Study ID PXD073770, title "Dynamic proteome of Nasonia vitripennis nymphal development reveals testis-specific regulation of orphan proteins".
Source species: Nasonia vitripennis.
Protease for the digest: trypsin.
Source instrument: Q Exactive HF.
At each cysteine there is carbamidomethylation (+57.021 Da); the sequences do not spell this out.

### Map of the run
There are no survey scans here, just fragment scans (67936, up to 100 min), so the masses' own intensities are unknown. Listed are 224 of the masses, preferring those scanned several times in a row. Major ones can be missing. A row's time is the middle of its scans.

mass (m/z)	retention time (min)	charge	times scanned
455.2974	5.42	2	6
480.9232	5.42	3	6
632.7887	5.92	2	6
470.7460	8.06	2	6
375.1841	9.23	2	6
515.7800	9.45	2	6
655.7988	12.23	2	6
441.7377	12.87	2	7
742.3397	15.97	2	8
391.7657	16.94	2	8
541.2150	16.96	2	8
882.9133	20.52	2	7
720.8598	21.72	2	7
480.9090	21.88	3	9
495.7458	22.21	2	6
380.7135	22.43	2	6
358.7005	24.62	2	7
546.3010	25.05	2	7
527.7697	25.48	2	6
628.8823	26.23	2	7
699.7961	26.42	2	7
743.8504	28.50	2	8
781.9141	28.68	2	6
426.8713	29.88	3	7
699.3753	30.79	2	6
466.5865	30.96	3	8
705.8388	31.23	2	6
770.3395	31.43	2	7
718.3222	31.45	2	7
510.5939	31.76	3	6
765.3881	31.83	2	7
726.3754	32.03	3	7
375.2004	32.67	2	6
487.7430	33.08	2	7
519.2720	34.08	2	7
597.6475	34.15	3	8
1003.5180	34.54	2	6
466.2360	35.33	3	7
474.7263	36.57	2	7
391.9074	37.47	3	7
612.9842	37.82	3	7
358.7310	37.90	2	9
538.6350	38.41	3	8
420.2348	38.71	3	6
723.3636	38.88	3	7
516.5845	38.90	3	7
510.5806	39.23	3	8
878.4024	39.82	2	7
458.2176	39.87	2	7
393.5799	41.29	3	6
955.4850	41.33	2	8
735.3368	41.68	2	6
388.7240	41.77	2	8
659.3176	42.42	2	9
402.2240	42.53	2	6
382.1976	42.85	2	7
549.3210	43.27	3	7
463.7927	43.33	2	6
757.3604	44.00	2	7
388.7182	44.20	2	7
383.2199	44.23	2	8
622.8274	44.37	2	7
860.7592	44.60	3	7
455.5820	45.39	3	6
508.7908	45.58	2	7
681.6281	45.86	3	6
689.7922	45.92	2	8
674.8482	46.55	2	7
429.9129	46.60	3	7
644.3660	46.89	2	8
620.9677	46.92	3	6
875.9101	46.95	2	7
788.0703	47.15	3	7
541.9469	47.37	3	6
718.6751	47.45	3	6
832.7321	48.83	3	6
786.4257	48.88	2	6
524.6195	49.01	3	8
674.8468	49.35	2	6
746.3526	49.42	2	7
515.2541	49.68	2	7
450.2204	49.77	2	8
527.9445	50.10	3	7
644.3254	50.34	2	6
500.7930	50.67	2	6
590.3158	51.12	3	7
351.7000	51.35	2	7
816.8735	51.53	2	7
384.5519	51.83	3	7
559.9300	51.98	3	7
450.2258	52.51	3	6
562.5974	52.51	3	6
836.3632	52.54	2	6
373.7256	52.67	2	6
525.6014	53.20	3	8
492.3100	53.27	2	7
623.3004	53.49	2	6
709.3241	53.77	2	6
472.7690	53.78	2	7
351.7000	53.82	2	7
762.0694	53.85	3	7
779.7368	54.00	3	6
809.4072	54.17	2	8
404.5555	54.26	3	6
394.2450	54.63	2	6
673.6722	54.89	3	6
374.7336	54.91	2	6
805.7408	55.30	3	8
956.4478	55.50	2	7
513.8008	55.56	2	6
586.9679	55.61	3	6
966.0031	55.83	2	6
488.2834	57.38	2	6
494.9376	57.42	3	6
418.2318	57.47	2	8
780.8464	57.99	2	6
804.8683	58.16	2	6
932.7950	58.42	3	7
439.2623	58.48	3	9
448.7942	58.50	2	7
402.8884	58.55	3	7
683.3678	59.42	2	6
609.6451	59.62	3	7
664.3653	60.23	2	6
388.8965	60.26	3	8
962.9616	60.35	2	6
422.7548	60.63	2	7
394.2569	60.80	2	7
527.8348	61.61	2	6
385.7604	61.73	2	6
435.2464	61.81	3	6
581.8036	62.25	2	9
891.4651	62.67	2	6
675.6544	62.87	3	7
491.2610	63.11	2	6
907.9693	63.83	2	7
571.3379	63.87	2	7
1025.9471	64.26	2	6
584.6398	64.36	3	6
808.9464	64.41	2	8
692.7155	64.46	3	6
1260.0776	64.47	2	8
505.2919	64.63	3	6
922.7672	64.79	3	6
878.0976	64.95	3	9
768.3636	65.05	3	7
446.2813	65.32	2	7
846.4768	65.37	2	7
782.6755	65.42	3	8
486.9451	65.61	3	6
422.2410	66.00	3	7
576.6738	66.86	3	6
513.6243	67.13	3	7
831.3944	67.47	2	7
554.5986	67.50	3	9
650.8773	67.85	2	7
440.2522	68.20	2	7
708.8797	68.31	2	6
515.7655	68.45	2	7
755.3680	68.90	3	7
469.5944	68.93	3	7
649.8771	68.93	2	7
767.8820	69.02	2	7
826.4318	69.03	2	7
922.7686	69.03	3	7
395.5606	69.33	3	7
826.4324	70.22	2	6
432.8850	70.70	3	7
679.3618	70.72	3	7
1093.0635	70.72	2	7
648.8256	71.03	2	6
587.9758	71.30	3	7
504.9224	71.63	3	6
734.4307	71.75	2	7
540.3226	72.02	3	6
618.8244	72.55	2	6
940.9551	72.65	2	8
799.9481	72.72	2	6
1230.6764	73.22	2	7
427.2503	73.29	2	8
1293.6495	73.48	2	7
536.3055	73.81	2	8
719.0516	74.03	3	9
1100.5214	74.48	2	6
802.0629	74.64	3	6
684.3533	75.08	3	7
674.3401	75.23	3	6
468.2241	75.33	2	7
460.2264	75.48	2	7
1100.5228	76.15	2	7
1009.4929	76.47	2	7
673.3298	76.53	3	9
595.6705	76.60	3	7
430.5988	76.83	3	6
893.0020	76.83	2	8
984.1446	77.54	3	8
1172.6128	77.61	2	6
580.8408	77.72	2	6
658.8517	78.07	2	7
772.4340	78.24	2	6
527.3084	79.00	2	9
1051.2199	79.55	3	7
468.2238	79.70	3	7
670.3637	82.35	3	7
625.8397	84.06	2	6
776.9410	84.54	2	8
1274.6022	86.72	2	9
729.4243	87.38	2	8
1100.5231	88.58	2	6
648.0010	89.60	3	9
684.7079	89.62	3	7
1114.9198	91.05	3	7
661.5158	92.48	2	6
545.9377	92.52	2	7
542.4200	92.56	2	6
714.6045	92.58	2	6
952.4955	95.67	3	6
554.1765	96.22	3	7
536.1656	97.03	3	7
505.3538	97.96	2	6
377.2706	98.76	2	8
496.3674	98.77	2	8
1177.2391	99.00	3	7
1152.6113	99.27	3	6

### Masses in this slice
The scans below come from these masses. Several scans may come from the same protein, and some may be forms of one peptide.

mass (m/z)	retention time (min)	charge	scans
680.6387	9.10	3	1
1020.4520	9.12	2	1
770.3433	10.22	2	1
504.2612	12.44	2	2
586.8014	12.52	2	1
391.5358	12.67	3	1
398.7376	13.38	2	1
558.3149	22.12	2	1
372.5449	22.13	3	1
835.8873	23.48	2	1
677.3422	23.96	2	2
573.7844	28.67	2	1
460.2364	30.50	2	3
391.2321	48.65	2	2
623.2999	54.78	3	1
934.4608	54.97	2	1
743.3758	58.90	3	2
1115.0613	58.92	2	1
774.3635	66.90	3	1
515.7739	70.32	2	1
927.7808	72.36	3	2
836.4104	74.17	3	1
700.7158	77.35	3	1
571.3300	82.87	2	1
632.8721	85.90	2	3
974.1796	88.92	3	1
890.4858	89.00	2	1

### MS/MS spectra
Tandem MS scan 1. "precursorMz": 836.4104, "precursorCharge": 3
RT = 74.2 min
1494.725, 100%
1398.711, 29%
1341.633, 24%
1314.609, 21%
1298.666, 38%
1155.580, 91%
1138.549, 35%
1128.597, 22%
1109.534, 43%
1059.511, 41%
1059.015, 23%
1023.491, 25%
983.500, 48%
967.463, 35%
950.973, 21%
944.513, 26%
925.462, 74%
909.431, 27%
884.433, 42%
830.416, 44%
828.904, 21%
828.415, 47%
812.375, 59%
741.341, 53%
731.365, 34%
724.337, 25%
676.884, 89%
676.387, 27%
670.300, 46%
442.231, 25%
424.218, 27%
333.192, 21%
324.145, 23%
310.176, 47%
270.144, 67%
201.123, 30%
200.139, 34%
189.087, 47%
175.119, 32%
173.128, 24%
Call: STVTAIDWHPNNMILAAGSTDYK as its M+2 isotope
How sure: 0.99
Other candidates: none found
From: Actin-related protein 2/3 complex subunit (100118079, A0A7M7M205)
Assignments:
| m/z | ion |
|---|---|
| 1494.73 | y14 |
| 925.46 | y9 |
| 270.14 | b3-H2O |
| 812.38 | y8 |
| 741.34 | y7 |
| 310.18 | y2 |
| 189.09 | b2 |
| 670.30 | y6 |
| 1109.53 | y20++ |
| 1059.51 | y19++ 13C |
| 201.12 | TV internal |
| 909.43 | y16++ |
| 1023.49 | y18++ |
| 442.23 | b5-H2O |
| 173.13 | TV-CO internal |
| 324.15 | WH internal |
| 1059.02 | y19++ |

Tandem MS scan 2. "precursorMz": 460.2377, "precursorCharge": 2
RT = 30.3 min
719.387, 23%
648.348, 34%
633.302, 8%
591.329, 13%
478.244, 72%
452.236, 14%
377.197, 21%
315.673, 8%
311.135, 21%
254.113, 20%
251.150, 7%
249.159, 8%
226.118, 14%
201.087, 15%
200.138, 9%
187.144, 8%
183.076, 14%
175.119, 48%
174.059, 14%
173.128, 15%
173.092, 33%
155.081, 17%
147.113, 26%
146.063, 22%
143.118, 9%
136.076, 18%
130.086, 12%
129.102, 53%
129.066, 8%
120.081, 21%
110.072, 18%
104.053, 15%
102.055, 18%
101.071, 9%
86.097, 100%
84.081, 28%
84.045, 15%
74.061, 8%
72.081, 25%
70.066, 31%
Call: EAAGLTAMR
How sure: 0.99
Other candidates: none found
From: Actin-related protein 2/3 complex subunit (100118079, A0A7M7M205)
Assignments:
| m/z | ion |
|---|---|
| 86.10 | imm(L/I) |
| 478.24 | y4 |
| 175.12 | y1 |
| 648.35 | y6 |
| 173.09 | a2 |
| 719.39 | y7 |
| 377.20 | y3 |
| 311.14 | b4-H2O |
| 254.11 | b3-H2O |
| 102.06 | a1 |
| 84.05 | imm(E-H2O) |
| 104.05 | imm(M) |
| 201.09 | b2 |
| 183.08 | b2-H2O |
| 591.33 | y5 |
| 101.07 | AG-CO internal |
| 315.67 | y6-H2O++ |
| 129.07 | AG internal |
| 74.06 | imm(T) |

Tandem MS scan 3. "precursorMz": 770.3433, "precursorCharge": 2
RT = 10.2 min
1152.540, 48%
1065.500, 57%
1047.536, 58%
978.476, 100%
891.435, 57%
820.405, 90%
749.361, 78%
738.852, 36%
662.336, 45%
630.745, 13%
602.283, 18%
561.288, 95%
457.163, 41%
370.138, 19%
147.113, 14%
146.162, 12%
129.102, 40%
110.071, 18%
Call: EGSNSSSAASTPTSEK
How sure: 0.99
Other candidates: none found
From: Lipid storage droplets surface-binding protein 1 (A0A7M7QJV7)
Assignments:
| m/z | ion |
|---|---|
| 978.48 | y10 |
| 561.29 | y5 |
| 820.41 | y8 |
| 749.36 | y7 |
| 891.44 | y9 |
| 1065.50 | y11 |
| 1152.54 | y12 |
| 662.34 | y6 |
| 457.16 | b5-H2O |
| 129.10 | y1-H2O |
| 370.14 | b4-H2O |
| 147.11 | y1 |

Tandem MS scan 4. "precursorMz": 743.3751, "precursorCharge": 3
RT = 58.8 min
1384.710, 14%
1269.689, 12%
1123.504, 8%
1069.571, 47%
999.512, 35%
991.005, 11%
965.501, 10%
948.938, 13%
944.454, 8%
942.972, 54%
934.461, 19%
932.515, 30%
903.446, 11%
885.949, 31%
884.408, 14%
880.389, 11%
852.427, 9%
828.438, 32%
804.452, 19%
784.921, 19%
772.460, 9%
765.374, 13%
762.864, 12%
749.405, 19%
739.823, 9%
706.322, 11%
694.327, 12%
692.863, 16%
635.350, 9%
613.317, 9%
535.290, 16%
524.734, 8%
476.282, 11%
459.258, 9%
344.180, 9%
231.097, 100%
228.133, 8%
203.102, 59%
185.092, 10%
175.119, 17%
Call: TEINDSALDSIHQNTITSIR
How sure: 0.99
Other candidates: none found
From: Actin-related protein 2/3 complex subunit (100118079, A0A7M7M205)
Assignments:
| m/z | ion |
|---|---|
| 231.10 | b2 |
| 203.10 | a2 |
| 942.97 | y17++ |
| 1069.57 | y9 |
| 999.51 | y18++ |
| 828.44 | y15++ |
| 885.95 | y16++ |
| 932.52 | y8 |
| 749.41 | y13++ |
| 784.92 | y14++ |
| 804.45 | y7 |
| 934.46 | y17-NH3++ |
| 175.12 | y1 |
| 692.86 | y12++ |
| 535.29 | y9++ |
| 1384.71 | y12 |
| 1269.69 | y11 |
| 991.01 | y18-NH3++ |
| 476.28 | y4 |
| 635.35 | y11++ |
| 459.26 | y4-NH3 |
| 344.18 | b3 |
| 228.13 | IN internal |

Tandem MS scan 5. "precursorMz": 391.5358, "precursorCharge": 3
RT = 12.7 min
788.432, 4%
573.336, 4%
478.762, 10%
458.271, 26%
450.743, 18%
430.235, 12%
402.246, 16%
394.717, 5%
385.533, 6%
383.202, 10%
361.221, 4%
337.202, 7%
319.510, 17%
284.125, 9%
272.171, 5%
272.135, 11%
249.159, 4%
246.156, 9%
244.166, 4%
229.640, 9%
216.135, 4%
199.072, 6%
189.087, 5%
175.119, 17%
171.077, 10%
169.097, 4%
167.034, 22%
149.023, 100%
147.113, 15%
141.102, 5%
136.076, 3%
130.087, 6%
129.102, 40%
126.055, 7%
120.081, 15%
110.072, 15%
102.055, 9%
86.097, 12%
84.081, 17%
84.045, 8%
Call: ESPADSKPSVR
How sure: 0.99
Other candidates: none found
From: Arf-GAP domain-containing protein (A0A7M7QD39)
Assignments:
| m/z | ion |
|---|---|
| 458.27 | y4 |
| 84.08 | imm(K-NH3) |
| 319.51 | y9+++ |
| 175.12 | y1 |
| 430.24 | y8++ |
| 478.76 | y9++ |
| 229.64 | y4++ |
| 284.13 | PAD internal |
| 102.06 | a1 |
| 84.05 | imm(E-H2O) |
| 337.20 | y6++ |
| 199.07 | b2-H2O |
| 385.53 | parent-H2O+++ |
| 189.09 | a2 |
| 394.72 | y7++ |
| 788.43 | y7 |
| 361.22 | y3 |

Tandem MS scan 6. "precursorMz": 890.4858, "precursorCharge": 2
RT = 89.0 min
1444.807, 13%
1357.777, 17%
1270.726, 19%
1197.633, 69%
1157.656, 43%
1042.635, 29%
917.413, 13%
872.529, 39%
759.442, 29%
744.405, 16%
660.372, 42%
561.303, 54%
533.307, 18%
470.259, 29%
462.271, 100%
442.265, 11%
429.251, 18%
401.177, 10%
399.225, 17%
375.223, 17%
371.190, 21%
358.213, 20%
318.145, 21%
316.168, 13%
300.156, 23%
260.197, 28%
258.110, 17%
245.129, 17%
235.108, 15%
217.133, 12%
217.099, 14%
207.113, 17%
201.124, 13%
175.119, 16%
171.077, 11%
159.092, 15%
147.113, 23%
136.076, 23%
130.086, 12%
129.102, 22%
Call: FSTSSLDGLLVVWDIK
How sure: 0.90
Other candidates: none found
From: Actin-related protein 2/3 complex subunit (100118079, A0A7M7M205)
Assignments:
| m/z | ion |
|---|---|
| 561.30 | y4 |
| 1157.66 | y10 |
| 660.37 | y5 |
| 872.53 | y7 |
| 759.44 | y6 |
| 1042.64 | y9 |
| 260.20 | y2 |
| 147.11 | y1 |
| 129.10 | y1-H2O |
| 318.15 | b3-H2O |
| 375.22 | y3 |
| 1357.78 | y12 |
| 399.23 | LDGL internal |
| 207.11 | a2 |
| 235.11 | b2 |
| 159.09 | imm(W) |
| 217.10 | b2-H2O |
| 1444.81 | y13 |
| 201.12 | SL internal |
| 130.09 | y1-NH3 |

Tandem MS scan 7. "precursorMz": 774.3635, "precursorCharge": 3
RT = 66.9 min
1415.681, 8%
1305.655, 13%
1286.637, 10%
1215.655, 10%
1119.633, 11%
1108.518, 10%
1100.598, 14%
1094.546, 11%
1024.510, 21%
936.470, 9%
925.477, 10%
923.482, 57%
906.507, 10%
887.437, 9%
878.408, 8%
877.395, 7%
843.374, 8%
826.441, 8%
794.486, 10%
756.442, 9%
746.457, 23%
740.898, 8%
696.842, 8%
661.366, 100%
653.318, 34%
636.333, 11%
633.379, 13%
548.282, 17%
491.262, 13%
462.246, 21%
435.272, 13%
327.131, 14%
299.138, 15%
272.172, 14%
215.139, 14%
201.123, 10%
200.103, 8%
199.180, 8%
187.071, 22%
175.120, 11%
Call: GESPTSFTVEDFTPSYVDSKK
How sure: 0.90
Other candidates: none found
From: Arf-GAP domain-containing protein (A0A7M7QD39)
Assignments:
| m/z | ion |
|---|---|
| 923.48 | y8 |
| 187.07 | b2 |
| 462.25 | y8++ |
| 1024.51 | y18++ |
| 1286.64 | y11 |
| 1415.68 | y12 |
| 826.44 | y7 |

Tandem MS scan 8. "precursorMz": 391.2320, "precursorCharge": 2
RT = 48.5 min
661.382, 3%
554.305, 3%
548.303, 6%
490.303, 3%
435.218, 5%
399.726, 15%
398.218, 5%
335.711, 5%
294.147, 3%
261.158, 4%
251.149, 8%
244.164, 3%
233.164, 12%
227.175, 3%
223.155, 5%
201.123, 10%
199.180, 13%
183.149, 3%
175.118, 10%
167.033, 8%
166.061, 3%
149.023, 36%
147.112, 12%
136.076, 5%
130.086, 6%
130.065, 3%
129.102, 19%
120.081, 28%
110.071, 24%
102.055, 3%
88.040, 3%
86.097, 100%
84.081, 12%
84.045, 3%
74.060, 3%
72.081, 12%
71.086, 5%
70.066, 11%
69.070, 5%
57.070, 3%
Call: unknown

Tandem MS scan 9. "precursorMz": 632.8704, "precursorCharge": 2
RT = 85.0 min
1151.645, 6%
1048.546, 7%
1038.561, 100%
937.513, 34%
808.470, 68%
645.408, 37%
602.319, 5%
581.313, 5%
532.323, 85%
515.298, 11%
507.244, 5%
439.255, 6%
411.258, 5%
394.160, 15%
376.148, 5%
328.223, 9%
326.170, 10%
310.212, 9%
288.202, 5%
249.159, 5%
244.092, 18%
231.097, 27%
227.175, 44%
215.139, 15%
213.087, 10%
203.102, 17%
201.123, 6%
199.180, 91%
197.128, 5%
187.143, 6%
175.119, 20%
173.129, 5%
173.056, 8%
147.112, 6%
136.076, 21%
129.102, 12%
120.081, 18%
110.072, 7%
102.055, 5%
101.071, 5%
Call: LLTEYLPFLR
How sure: 0.99
Other candidates: none found
From: Actin-related protein 2/3 complex subunit (100118079, A0A7M7M205)
Assignments:
| m/z | ion |
|---|---|
| 1038.56 | y8 |
| 199.18 | a2 |
| 532.32 | y4 |
| 808.47 | y6 |
| 227.18 | b2 |
| 645.41 | y5 |
| 937.51 | y7 |
| 231.10 | TE internal |
| 136.08 | imm(Y) |
| 175.12 | y1 |
| 120.08 | imm(F) |
| 203.10 | TE-CO internal |
| 215.14 | LT internal |
| 394.16 | TEY internal |
| 515.30 | y4-NH3 |
| 213.09 | TE-H2O internal |
| 328.22 | b3 |
| 310.21 | b3-H2O |
| 439.26 | b4-H2O |
| 1151.65 | y9 |
| 187.14 | LT-CO internal |
| 507.24 | LTEY internal |
| 102.06 | imm(E) |
| 376.15 | TEY-H2O internal |
| 602.32 | b5-H2O |
| 288.20 | y2 |
| 197.13 | LT-H2O internal |

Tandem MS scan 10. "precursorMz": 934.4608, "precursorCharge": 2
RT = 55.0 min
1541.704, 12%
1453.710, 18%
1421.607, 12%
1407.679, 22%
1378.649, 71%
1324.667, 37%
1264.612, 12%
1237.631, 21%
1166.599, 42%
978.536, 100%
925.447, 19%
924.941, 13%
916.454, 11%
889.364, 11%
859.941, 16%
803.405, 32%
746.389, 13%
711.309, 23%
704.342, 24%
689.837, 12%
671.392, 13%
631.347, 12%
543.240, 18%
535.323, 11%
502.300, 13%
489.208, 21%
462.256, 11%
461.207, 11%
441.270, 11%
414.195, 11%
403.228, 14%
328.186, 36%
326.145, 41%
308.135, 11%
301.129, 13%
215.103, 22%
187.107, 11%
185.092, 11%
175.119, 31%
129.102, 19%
Call: SPTQESAGMPHLEVLDR as its M+1 isotope
How sure: 0.99
Other candidates: none found
From: Lipid storage droplets surface-binding protein 1 (A0A7M7QJV7)
Assignments:
| m/z | ion |
|---|---|
| 978.54 | y8 |
| 1166.60 | y10 |
| 1324.67 | y12 |
| 328.19 | VLD internal |
| 175.12 | y1 |
| 1237.63 | y11 |
| 925.45 | parent-NH3++ |
| 1453.71 | y13 |
| 543.24 | b5 |
| 403.23 | y3 |
| 924.94 | parent-H2O++ |
| 502.30 | y4 |
| 889.36 | b9 |
| 185.09 | b2 |
| 414.20 | b4 |

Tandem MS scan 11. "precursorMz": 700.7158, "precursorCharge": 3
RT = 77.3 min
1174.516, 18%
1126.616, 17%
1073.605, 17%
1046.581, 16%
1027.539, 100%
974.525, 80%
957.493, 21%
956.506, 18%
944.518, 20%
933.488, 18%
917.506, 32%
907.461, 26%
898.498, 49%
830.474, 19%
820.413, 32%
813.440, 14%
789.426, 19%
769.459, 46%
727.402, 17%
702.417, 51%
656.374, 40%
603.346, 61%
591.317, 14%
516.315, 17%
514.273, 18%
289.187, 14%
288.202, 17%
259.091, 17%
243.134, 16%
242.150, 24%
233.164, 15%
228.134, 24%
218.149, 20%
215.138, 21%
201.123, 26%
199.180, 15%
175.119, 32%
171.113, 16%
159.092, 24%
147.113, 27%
Call: VREGTLLEEVGSQVSNLAAK
How sure: 0.99
Other candidates: none found
From: Arf-GAP domain-containing protein (A0A7M7QD39)
Assignments:
| m/z | ion |
|---|---|
| 1027.54 | b9 |
| 974.53 | y10 |
| 603.35 | y6 |
| 702.42 | y7 |
| 898.50 | b8 |
| 769.46 | b7 |
| 656.37 | b6 |
| 917.51 | y9 |
| 147.11 | y1 |
| 201.12 | y2-NH3 |
| 228.13 | QV internal |
| 215.14 | TL internal |
| 957.49 | y10-NH3 |
| 218.15 | y2 |
| 830.47 | y8 |
| 933.49 | b18-NH3++ |
| 514.27 | b9++ |
| 956.51 | y10-H2O |
| 1126.62 | b10 |
| 516.32 | y5 |
| 1073.61 | y11 |
| 259.09 | EE internal |
| 243.13 | LE internal |
| 813.44 | y8-NH3 |
| 289.19 | y3 |

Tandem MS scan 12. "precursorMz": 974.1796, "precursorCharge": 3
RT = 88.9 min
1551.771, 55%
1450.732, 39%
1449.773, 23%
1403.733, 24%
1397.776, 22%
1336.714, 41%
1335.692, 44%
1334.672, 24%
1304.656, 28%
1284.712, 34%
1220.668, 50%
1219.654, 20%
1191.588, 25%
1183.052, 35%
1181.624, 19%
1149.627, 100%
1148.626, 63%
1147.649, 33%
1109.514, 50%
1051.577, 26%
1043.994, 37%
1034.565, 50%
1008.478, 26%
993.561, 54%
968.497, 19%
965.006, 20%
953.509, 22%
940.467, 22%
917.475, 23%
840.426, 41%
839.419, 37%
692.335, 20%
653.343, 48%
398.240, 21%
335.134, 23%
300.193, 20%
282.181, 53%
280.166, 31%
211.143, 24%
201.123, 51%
Call: KEDVANYMSSVVSILHLTNFLNLGQK
How sure: 0.60
Other candidates: none found
From: Lipid storage droplets surface-binding protein 1 (A0A7M7QJV7), if the peptide is right
Assignments:
| m/z | ion |
|---|---|
| 1034.57 | y9 |
| 1284.71 | y11 |
| 1147.65 | y10 |
| 280.17 | y5++ |
| 1397.78 | y12 |
| 1181.62 | b21++ |
| 968.50 | parent-NH3+++ |

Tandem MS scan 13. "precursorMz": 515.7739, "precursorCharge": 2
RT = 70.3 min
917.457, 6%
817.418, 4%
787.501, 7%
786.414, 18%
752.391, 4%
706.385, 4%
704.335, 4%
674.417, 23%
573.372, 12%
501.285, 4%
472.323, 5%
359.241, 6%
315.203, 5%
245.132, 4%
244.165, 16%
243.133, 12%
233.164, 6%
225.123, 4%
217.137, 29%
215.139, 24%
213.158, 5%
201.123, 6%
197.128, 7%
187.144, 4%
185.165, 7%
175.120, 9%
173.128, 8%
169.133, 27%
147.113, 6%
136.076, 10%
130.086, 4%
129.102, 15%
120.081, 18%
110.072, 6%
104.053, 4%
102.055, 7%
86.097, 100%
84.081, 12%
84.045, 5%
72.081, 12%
Call: IMGIDWAPK
How sure: 0.99
Other candidates: none found
From: Actin-related protein 2/3 complex subunit (100118079, A0A7M7M205)
Assignments:
| m/z | ion |
|---|---|
| 86.10 | imm(L/I) |
| 217.14 | a2 |
| 786.41 | y7 |
| 244.17 | y2 |
| 129.10 | y1-H2O |
| 84.08 | imm(K-NH3) |
| 917.46 | y8 |
| 147.11 | y1 |
| 315.20 | y3 |
| 501.29 | y4 |
| 104.05 | imm(M) |
| 245.13 | b2 |
| 130.09 | y1-NH3 |

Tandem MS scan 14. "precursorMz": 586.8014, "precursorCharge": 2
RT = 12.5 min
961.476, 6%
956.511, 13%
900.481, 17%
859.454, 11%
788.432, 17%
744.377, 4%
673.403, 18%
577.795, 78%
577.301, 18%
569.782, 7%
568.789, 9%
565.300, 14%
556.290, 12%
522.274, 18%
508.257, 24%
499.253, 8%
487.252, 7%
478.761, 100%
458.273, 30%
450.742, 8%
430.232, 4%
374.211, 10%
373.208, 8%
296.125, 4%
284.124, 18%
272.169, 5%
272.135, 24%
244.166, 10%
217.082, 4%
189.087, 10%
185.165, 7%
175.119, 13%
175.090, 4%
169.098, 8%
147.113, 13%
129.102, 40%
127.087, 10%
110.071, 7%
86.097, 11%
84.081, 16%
The same neutral mass as scan 5, at another charge and at about the same time. Recurring here: that scan's y1, y4, y7, y8++ and y9++.
Call: ESPADSKPSVR
How sure: 0.99
Other candidates: none found
From: Arf-GAP domain-containing protein (A0A7M7QD39)
Assignments:
| m/z | ion |
|---|---|
| 478.76 | y9++ |
| 577.80 | parent-H2O++ |
| 458.27 | y4 |
| 673.40 | y6 |
| 522.27 | y10++ |
| 284.12 | PAD internal |
| 788.43 | y7 |
| 84.08 | imm(K-NH3) |
| 956.51 | y9 |
| 175.12 | y1 |
| 859.45 | y8 |
| 189.09 | a2 |
| 499.25 | PADSK internal |
| 169.10 | PA internal |
| 217.08 | b2 |
| 430.23 | y8++ |
| 296.13 | b3-H2O |

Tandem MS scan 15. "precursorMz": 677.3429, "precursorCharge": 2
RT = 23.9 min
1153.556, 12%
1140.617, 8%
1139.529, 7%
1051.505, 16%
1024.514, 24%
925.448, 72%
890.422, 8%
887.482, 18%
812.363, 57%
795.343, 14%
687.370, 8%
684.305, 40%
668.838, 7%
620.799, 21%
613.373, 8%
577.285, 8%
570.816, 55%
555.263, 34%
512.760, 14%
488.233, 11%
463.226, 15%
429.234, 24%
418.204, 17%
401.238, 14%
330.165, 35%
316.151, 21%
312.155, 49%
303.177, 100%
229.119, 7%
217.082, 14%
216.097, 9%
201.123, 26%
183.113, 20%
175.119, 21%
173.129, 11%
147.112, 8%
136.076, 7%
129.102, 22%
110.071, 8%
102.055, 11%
Call: LSEVLQEHDQR
How sure: 0.99
Other candidates: none found
From: Actin-related protein 2/3 complex subunit (100118079, A0A7M7M205)
Assignments:
| m/z | ion |
|---|---|
| 303.18 | y2 |
| 925.45 | y7 |
| 812.36 | y6 |
| 312.16 | b3-H2O |
| 684.31 | y5 |
| 330.17 | b3 |
| 555.26 | y4 |
| 201.12 | b2 |
| 1024.51 | y8 |
| 429.23 | b4 |
| 175.12 | y1 |
| 620.80 | y10++ |
| 316.15 | SEV internal |
| 183.11 | b2-H2O |
| 418.20 | y3 |
| 1051.51 | b9 |
| 463.23 | y7++ |
| 512.76 | y8++ |
| 401.24 | a4 |
| 217.08 | SE internal |
| 795.34 | y6-NH3 |
| 1153.56 | y9 |
| 173.13 | a2 |
| 102.06 | imm(E) |
| 577.29 | y9++ |
| 110.07 | imm(H) |
| 229.12 | EV internal |

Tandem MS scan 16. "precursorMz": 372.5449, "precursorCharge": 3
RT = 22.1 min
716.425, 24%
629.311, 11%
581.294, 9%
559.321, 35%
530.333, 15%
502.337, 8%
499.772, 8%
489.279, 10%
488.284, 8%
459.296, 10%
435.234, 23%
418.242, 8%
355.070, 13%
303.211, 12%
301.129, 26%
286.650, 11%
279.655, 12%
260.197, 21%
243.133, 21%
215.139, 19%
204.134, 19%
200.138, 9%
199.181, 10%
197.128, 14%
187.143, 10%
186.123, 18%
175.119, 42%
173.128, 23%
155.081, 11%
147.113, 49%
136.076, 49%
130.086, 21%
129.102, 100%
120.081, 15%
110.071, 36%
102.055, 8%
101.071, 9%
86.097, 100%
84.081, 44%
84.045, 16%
Call: VYHSVAAQLK
How sure: 0.99
Other candidates: none found
From: Lipid storage droplets surface-binding protein 1 (A0A7M7QJV7)
Assignments:
| m/z | ion |
|---|---|
| 129.10 | y1-H2O |
| 86.10 | imm(L/I) |
| 136.08 | imm(Y) |
| 147.11 | y1 |
| 84.08 | imm(K-NH3) |
| 110.07 | imm(H) |
| 716.43 | y7 |
| 260.20 | y2 |
| 130.09 | y1-NH3 |
| 84.05 | imm(Q-NH3) |
| 530.33 | y5 |
| 459.30 | y4 |
| 101.07 | imm(Q) |
| 418.24 | y8-H2O++ |
| 499.77 | y9-H2O++ |

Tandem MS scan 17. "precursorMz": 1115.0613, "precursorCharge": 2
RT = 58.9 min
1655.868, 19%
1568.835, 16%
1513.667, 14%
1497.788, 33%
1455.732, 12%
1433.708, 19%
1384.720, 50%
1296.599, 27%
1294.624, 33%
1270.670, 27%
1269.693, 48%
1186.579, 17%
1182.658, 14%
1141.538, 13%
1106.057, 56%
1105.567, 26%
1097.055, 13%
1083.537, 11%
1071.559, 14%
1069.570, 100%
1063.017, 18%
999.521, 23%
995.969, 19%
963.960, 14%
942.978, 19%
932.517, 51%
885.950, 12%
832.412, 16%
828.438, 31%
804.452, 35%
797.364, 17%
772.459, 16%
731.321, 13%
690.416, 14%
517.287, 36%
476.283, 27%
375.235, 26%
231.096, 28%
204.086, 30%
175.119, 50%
Call: TEINDSALDSIHQNTITSIR as its M+1 isotope
How sure: 0.99
Other candidates: none found
From: Actin-related protein 2/3 complex subunit (100118079, A0A7M7M205)
Assignments:
| m/z | ion |
|---|---|
| 1069.57 | y9 |
| 1106.06 | parent-NH3++ |
| 932.52 | y8 |
| 1384.72 | y12 |
| 175.12 | y1 |
| 1269.69 | y11 |
| 804.45 | y7 |
| 1497.79 | y13 |
| 828.44 | y15++ |
| 231.10 | b2 |
| 476.28 | y4 |
| 1296.60 | b12 |
| 1105.57 | parent-H2O++ |
| 375.24 | y3 |
| 999.52 | y18++ |
| 942.98 | y17++ |
| 1655.87 | y15 |
| 1568.84 | y14 |
| 690.42 | y6 |
| 1182.66 | y10 |
| 731.32 | b7 |
| 1141.54 | b11-H2O |
| 885.95 | y16++ |

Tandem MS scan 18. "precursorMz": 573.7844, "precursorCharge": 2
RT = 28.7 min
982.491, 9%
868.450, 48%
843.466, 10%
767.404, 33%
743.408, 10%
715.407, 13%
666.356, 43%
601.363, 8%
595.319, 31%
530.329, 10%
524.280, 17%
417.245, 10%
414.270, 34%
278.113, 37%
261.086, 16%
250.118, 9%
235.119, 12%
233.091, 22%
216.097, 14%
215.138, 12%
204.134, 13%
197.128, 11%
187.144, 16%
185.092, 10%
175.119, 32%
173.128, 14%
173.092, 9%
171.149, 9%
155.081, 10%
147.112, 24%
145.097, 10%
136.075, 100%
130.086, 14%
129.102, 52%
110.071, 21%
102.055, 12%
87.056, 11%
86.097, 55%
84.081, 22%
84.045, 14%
Call: YNTTAASVYR as its M+1 isotope
How sure: 0.99
Other candidates: none found
From: Arf-GAP domain-containing protein (A0A7M7QD39)
Assignments:
| m/z | ion |
|---|---|
| 136.08 | imm(Y) |
| 868.45 | y8 |
| 666.36 | y6 |
| 278.11 | b2 |
| 767.40 | y7 |
| 175.12 | y1 |
| 595.32 | y5 |
| 524.28 | y4 |
| 261.09 | b2-NH3 |
| 216.10 | NT internal |
| 87.06 | imm(N) |
| 145.10 | TA-CO internal |
| 155.08 | TA-H2O internal |
| 250.12 | a2 |
| 173.09 | TA internal |
| 982.49 | y9 |

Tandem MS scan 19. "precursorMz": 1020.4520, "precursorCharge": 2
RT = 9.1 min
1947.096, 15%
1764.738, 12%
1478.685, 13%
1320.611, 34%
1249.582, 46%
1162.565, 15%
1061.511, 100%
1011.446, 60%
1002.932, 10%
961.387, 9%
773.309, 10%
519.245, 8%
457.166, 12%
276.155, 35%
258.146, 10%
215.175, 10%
Relative to scan 3, the neutral mass is about 500.22 Da heavier. Shifted by that mass: scan 3's y5 to 1061.51 (y9 here), y6 to 1162.57 (y10 here), y7 to 1249.58 (y11 here), y8 to 1320.61 (y12 here), y10 to 1478.69 (y14 here).
Call: EGSNSSSAASTPTSEKQDEK
How sure: 0.90
Other candidates: none found
From: Lipid storage droplets surface-binding protein 1 (A0A7M7QJV7)
Assignments:
| m/z | ion |
|---|---|
| 1061.51 | y9 |
| 1011.45 | parent-H2O++ |
| 1249.58 | y11 |
| 276.16 | y2 |
| 1320.61 | y12 |
| 1162.57 | y10 |
| 1478.69 | y14 |
| 457.17 | b5-H2O |
| 1764.74 | b18 |
| 773.31 | b9-H2O |
| 258.15 | y2-H2O |
| 961.39 | b11-H2O |
| 519.25 | y4 |

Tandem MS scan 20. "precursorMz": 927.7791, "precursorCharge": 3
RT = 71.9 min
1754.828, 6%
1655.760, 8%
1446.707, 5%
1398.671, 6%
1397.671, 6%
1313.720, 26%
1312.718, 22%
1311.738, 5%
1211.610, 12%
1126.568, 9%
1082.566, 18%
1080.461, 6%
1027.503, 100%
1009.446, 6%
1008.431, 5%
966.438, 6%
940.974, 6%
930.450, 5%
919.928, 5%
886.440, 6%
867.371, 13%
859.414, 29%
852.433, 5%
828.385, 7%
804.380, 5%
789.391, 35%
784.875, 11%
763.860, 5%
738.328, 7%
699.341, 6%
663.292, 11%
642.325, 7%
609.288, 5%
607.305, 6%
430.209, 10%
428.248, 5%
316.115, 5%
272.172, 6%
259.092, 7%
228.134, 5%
Call: LLDHYFPPVEGEEEVPAPVSADENK
How sure: 0.99
Other candidates: none found
From: Lipid storage droplets surface-binding protein 1 (A0A7M7QJV7)
Assignments:
| m/z | ion |
|---|---|
| 1027.50 | y10 |
| 789.39 | b6 |
| 859.41 | y8 |
| 1082.57 | b9 |
| 1211.61 | b10 |
| 663.29 | y6 |
| 430.21 | y8++ |
| 1126.57 | y11 |
| 1655.76 | b14 |
| 259.09 | EE internal |
| 828.39 | b14++ |
| 642.33 | b5 |
| 1754.83 | b15 |
| 1398.67 | b12 13C |
| 886.44 | b7 |
| 699.34 | b12++ |
| 1397.67 | b12 |
| 930.45 | y9 |
| 763.86 | b13++ |
| 609.29 | PPVEGE internal |
| 316.12 | EGE internal |

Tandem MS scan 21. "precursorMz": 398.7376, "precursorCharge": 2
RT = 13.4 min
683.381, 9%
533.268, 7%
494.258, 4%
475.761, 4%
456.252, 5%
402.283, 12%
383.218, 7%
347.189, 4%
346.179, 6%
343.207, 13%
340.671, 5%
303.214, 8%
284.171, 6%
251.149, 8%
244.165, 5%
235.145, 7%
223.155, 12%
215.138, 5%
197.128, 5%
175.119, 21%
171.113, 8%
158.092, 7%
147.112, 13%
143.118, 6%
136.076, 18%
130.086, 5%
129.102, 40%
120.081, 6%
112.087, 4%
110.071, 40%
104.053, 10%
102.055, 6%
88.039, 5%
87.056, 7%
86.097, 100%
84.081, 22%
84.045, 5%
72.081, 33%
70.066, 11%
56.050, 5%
Call: IGGIATHK
How sure: 0.99
Other candidates: none found
From: Arf-GAP domain-containing protein (A0A7M7QD39)
Assignments:
| m/z | ion |
|---|---|
| 86.10 | imm(L/I) |
| 110.07 | imm(H) |
| 129.10 | y1-H2O |
| 84.08 | imm(K-NH3) |
| 147.11 | y1 |
| 683.38 | y7 |
| 171.11 | b2 |
| 143.12 | a2 |
| 284.17 | y2 |
| 130.09 | y1-NH3 |
| 456.25 | y4 |

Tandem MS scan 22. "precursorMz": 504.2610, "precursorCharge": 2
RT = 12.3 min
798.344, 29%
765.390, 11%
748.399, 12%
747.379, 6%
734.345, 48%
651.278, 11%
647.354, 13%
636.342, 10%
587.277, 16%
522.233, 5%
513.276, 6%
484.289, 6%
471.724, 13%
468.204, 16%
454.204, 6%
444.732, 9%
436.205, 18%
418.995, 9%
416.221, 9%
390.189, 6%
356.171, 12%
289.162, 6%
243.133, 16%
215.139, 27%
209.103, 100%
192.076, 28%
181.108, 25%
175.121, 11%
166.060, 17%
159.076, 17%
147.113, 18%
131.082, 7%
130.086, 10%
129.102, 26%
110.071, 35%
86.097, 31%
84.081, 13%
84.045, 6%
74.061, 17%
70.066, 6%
Call: TGTTYSHIK
How sure: 0.99
Other candidates: none found
From: Lipid storage droplets surface-binding protein 1 (A0A7M7QJV7)
Assignments:
| m/z | ion |
|---|---|
| 110.07 | imm(H) |
| 86.10 | imm(L/I) |
| 129.10 | y1-H2O |
| 147.11 | y1 |
| 159.08 | b2 |
| 74.06 | a1 |
| 84.08 | imm(K-NH3) |
| 647.35 | y5 |
| 748.40 | y6 |
| 130.09 | y1-NH3 |
| 416.22 | y7-H2O++ |
| 444.73 | y8-H2O++ |
| 131.08 | a2 |
| 484.29 | y4 |
Probable second peptide in the scan: AHFEEAM[Oxidation]R, charge 2, m/z 503.72; its peaks: y1 175.12, b2 209.10, b3 356.17, y4 522.23, y5 651.28, y6 798.34

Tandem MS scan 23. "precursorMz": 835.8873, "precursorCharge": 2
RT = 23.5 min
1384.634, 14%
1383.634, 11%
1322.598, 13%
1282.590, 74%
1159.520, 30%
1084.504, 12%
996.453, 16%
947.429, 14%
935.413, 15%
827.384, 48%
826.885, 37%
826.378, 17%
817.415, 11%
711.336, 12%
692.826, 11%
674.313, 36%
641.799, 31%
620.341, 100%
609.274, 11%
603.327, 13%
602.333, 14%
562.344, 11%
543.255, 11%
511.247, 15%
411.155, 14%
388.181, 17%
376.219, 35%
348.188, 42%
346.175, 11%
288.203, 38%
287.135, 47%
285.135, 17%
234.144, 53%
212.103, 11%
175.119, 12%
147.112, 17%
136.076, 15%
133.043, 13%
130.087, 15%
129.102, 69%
Call: no confident match
Several fragments fit a peptide of similar m/z: TGQTPTHCIYYNSK, charge 2, m/z 835.39; its peaks: y1 147.11, y2 234.14, b3 287.14, y3 348.19, b4 388.18, y5 674.31, y7 947.43, b9 996.45, b10 1159.52, y10 1282.59, y11 1383.63

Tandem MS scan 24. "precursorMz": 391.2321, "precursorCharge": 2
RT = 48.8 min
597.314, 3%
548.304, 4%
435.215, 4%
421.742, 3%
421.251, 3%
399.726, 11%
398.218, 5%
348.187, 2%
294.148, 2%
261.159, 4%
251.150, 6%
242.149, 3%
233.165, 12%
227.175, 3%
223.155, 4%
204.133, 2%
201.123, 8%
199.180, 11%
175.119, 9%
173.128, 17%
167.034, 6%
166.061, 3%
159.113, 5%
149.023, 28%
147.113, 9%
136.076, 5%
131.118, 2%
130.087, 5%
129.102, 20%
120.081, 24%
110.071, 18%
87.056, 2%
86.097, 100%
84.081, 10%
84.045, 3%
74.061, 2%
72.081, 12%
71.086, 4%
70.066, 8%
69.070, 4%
Call: unidentified

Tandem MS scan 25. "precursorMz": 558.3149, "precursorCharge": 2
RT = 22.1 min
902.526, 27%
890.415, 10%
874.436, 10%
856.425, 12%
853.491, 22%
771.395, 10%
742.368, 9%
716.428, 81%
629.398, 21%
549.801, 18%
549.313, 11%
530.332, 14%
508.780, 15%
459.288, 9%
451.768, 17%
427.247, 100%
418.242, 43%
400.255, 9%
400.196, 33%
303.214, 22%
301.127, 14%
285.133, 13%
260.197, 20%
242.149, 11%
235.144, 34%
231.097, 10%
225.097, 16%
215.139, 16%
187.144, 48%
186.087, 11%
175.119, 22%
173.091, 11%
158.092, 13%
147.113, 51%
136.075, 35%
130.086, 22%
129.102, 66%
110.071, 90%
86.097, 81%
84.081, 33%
The same neutral mass as scan 16, in a different charge state and at about the same time. The peaks in common include that scan's y1, y2, y4, y5 and y7.
Call: VYHSVAAQLK
How sure: 0.99
Other candidates: none found
From: Lipid storage droplets surface-binding protein 1 (A0A7M7QJV7)
Assignments:
| m/z | ion |
|---|---|
| 427.25 | y8++ |
| 110.07 | imm(H) |
| 716.43 | y7 |
| 86.10 | imm(L/I) |
| 129.10 | y1-H2O |
| 147.11 | y1 |
| 418.24 | y8-H2O++ |
| 136.08 | imm(Y) |
| 235.14 | a2 |
| 400.20 | b3 |
| 84.08 | imm(K-NH3) |
| 130.09 | y1-NH3 |
| 853.49 | y8 |
| 629.40 | y6 |
| 260.20 | y2 |
| 549.80 | parent-NH3++ |
| 225.10 | HS internal |
| 508.78 | y9++ |
| 301.13 | YH internal |
| 530.33 | y5 |
| 856.43 | b8 |
| 242.15 | QL internal |
| 549.31 | parent-H2O++ |
| 459.29 | y4 |

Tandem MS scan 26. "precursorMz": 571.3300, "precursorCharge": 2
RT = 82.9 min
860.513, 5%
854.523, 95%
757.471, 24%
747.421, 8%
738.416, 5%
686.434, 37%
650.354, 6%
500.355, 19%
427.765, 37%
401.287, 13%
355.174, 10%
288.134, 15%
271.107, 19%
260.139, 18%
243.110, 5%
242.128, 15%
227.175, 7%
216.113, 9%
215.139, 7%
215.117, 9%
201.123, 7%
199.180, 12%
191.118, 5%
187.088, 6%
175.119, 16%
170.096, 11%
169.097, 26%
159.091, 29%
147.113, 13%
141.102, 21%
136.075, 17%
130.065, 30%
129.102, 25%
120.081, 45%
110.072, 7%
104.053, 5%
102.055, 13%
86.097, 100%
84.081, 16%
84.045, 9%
Call: WTPAWVLLR
How sure: 0.99
Other candidates: none found
From: Actin-related protein 2/3 complex subunit (100118079, A0A7M7M205)
Assignments:
| m/z | ion |
|---|---|
| 86.10 | imm(L/I) |
| 854.52 | y7 |
| 686.43 | y5 |
| 427.77 | y7++ |
| 159.09 | imm(W) |
| 169.10 | PA internal |
| 757.47 | y6 |
| 141.10 | PA-CO internal |
| 500.36 | y4 |
| 260.14 | a2 |
| 175.12 | y1 |
| 288.13 | b2 |
| 401.29 | y3 |
| 199.18 | LL-CO internal |
| 355.17 | PAW internal |
| 227.18 | LL internal |

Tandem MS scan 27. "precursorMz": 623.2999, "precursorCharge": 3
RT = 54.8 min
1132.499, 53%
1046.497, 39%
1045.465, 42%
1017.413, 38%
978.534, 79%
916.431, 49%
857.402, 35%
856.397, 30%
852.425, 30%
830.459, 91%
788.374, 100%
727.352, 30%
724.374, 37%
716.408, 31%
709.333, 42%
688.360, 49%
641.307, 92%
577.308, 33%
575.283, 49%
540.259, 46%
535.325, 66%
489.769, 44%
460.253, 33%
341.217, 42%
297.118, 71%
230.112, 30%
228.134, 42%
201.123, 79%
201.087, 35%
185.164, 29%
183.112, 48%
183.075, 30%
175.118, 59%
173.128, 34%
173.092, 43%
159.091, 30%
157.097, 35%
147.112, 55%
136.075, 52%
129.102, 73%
Call: SPTQ[Deamidated]ESAGMPHLEVLDR
How sure: 0.35
Other candidates: SPTQESAGMPHLEVLDR as its M+1 isotope (prob. 0.10)
From: Lipid storage droplets surface-binding protein 1 (A0A7M7QJV7), if the peptide is right
Assignments (first sequence):
| m/z | ion |
|---|---|
| 978.53 | y8 |
| 175.12 | y1 |
| 575.28 | y10-NH3++ |
| 489.77 | y8++ |
| 157.10 | a2 |
| 727.35 | y13++ |

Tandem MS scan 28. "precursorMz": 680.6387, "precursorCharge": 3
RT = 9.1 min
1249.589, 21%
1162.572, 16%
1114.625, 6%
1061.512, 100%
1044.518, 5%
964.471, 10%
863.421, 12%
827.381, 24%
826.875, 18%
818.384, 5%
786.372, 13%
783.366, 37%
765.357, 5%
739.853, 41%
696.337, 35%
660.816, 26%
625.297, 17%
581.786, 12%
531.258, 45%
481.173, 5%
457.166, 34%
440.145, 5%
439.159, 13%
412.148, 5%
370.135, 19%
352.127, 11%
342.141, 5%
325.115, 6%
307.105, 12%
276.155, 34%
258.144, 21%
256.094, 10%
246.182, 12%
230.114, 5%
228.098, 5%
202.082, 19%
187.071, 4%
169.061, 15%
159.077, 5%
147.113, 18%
The same neutral mass as scan 19, at another charge and at about the same time. Shared peaks include that scan's y2, y9, y10 and y11.
Call: EGSNSSSAASTPTSEKQDEK
How sure: 0.99
Other candidates: none found
From: Lipid storage droplets surface-binding protein 1 (A0A7M7QJV7)
Assignments:
| m/z | ion |
|---|---|
| 1061.51 | y9 |
| 531.26 | y9++ |
| 739.85 | y14++ |
| 783.37 | y15++ |
| 696.34 | y13++ |
| 276.16 | y2 |
| 457.17 | b5-H2O |
| 660.82 | y12++ |
| 827.38 | y16++ 13C |
| 1249.59 | y11 |
| 258.14 | y2-H2O |
| 370.14 | b4-H2O |
| 202.08 | SN internal |
| 826.88 | y16++ |
| 147.11 | y1 |
| 625.30 | y11++ |
| 1162.57 | y10 |
| 169.06 | b2-H2O |
| 581.79 | y10++ |
| 863.42 | y7 |
| 964.47 | y8 |
| 256.09 | b3-H2O |
| 230.11 | SAA internal |
| 159.08 | a2 |
| 187.07 | b2 |

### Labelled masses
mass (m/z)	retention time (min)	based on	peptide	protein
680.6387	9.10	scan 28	EGSNSSSAASTPTSEKQDEK	Lipid storage droplets surface-binding protein 1 (A0A7M7QJV7)
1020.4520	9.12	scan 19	EGSNSSSAASTPTSEKQDEK	Lipid storage droplets surface-binding protein 1 (A0A7M7QJV7)
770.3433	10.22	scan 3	EGSNSSSAASTPTSEK	Lipid storage droplets surface-binding protein 1 (A0A7M7QJV7)
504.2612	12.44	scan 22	TGTTYSHIK	Lipid storage droplets surface-binding protein 1 (A0A7M7QJV7)
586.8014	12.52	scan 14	ESPADSKPSVR	Arf-GAP domain-containing protein (A0A7M7QD39)
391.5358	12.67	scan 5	ESPADSKPSVR	Arf-GAP domain-containing protein (A0A7M7QD39)
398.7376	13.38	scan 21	IGGIATHK	Arf-GAP domain-containing protein (A0A7M7QD39)
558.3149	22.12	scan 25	VYHSVAAQLK	Lipid storage droplets surface-binding protein 1 (A0A7M7QJV7)
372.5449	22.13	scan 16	VYHSVAAQLK	Lipid storage droplets surface-binding protein 1 (A0A7M7QJV7)
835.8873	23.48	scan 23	unknown	-
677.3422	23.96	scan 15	LSEVLQEHDQR	Actin-related protein 2/3 complex subunit (A0A7M7M205)
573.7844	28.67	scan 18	YNTTAASVYR as its M+1 isotope	Arf-GAP domain-containing protein (A0A7M7QD39)
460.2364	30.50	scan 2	EAAGLTAMR	Actin-related protein 2/3 complex subunit (A0A7M7M205)
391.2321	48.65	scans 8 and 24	unknown	-
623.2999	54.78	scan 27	SPTQ[Deamidated]ESAGMPHLEVLDR (only a guess)	Lipid storage droplets surface-binding protein 1 (A0A7M7QJV7), if the peptide is right
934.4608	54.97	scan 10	SPTQESAGMPHLEVLDR as its M+1 isotope	Lipid storage droplets surface-binding protein 1 (A0A7M7QJV7)
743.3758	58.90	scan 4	TEINDSALDSIHQNTITSIR	Actin-related protein 2/3 complex subunit (A0A7M7M205)
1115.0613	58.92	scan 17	TEINDSALDSIHQNTITSIR as its M+1 isotope	Actin-related protein 2/3 complex subunit (A0A7M7M205)
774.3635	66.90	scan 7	GESPTSFTVEDFTPSYVDSKK	Arf-GAP domain-containing protein (A0A7M7QD39)
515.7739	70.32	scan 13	IMGIDWAPK	Actin-related protein 2/3 complex subunit (A0A7M7M205)
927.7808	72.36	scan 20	LLDHYFPPVEGEEEVPAPVSADENK	Lipid storage droplets surface-binding protein 1 (A0A7M7QJV7)
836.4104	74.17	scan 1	STVTAIDWHPNNMILAAGSTDYK as its M+2 isotope	Actin-related protein 2/3 complex subunit (A0A7M7M205)
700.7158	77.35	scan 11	VREGTLLEEVGSQVSNLAAK	Arf-GAP domain-containing protein (A0A7M7QD39)
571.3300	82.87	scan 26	WTPAWVLLR	Actin-related protein 2/3 complex subunit (A0A7M7M205)
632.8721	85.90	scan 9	LLTEYLPFLR	Actin-related protein 2/3 complex subunit (A0A7M7M205)
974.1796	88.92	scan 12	KEDVANYMSSVVSILHLTNFLNLGQK (uncertain)	Lipid storage droplets surface-binding protein 1 (A0A7M7QJV7), if the peptide is right
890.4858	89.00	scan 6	FSTSSLDGLLVVWDIK	Actin-related protein 2/3 complex subunit (A0A7M7M205)

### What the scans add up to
- Scans 1, 2, 4, 6, 9, 13, 15, 17 and 26: 8 peptides of Actin-related protein 2/3 complex subunit (100118079, A0A7M7M205). These scans cover residues 45-64, 88-96, 145-167, 245-254, 296-304, 315-334 and 341-356 of its 368 residues.
- Scans 3, 10, 16, 19, 20, 22, 25 and 28: 6 peptides of Lipid storage droplets surface-binding protein 1 (A0A7M7QJV7). These scans cover residues 755-771, 785-793, 927-951, 970-979 and 1009-1028 of its 1037 residues. Scans 12 and 27 may belong here too.
- Scans 5, 7, 11, 14, 18 and 21: 5 peptides of Arf-GAP domain-containing protein (A0A7M7QD39). These scans cover residues 103-112, 121-141, 248-255, 267-286 and 370-380 of its 419 residues.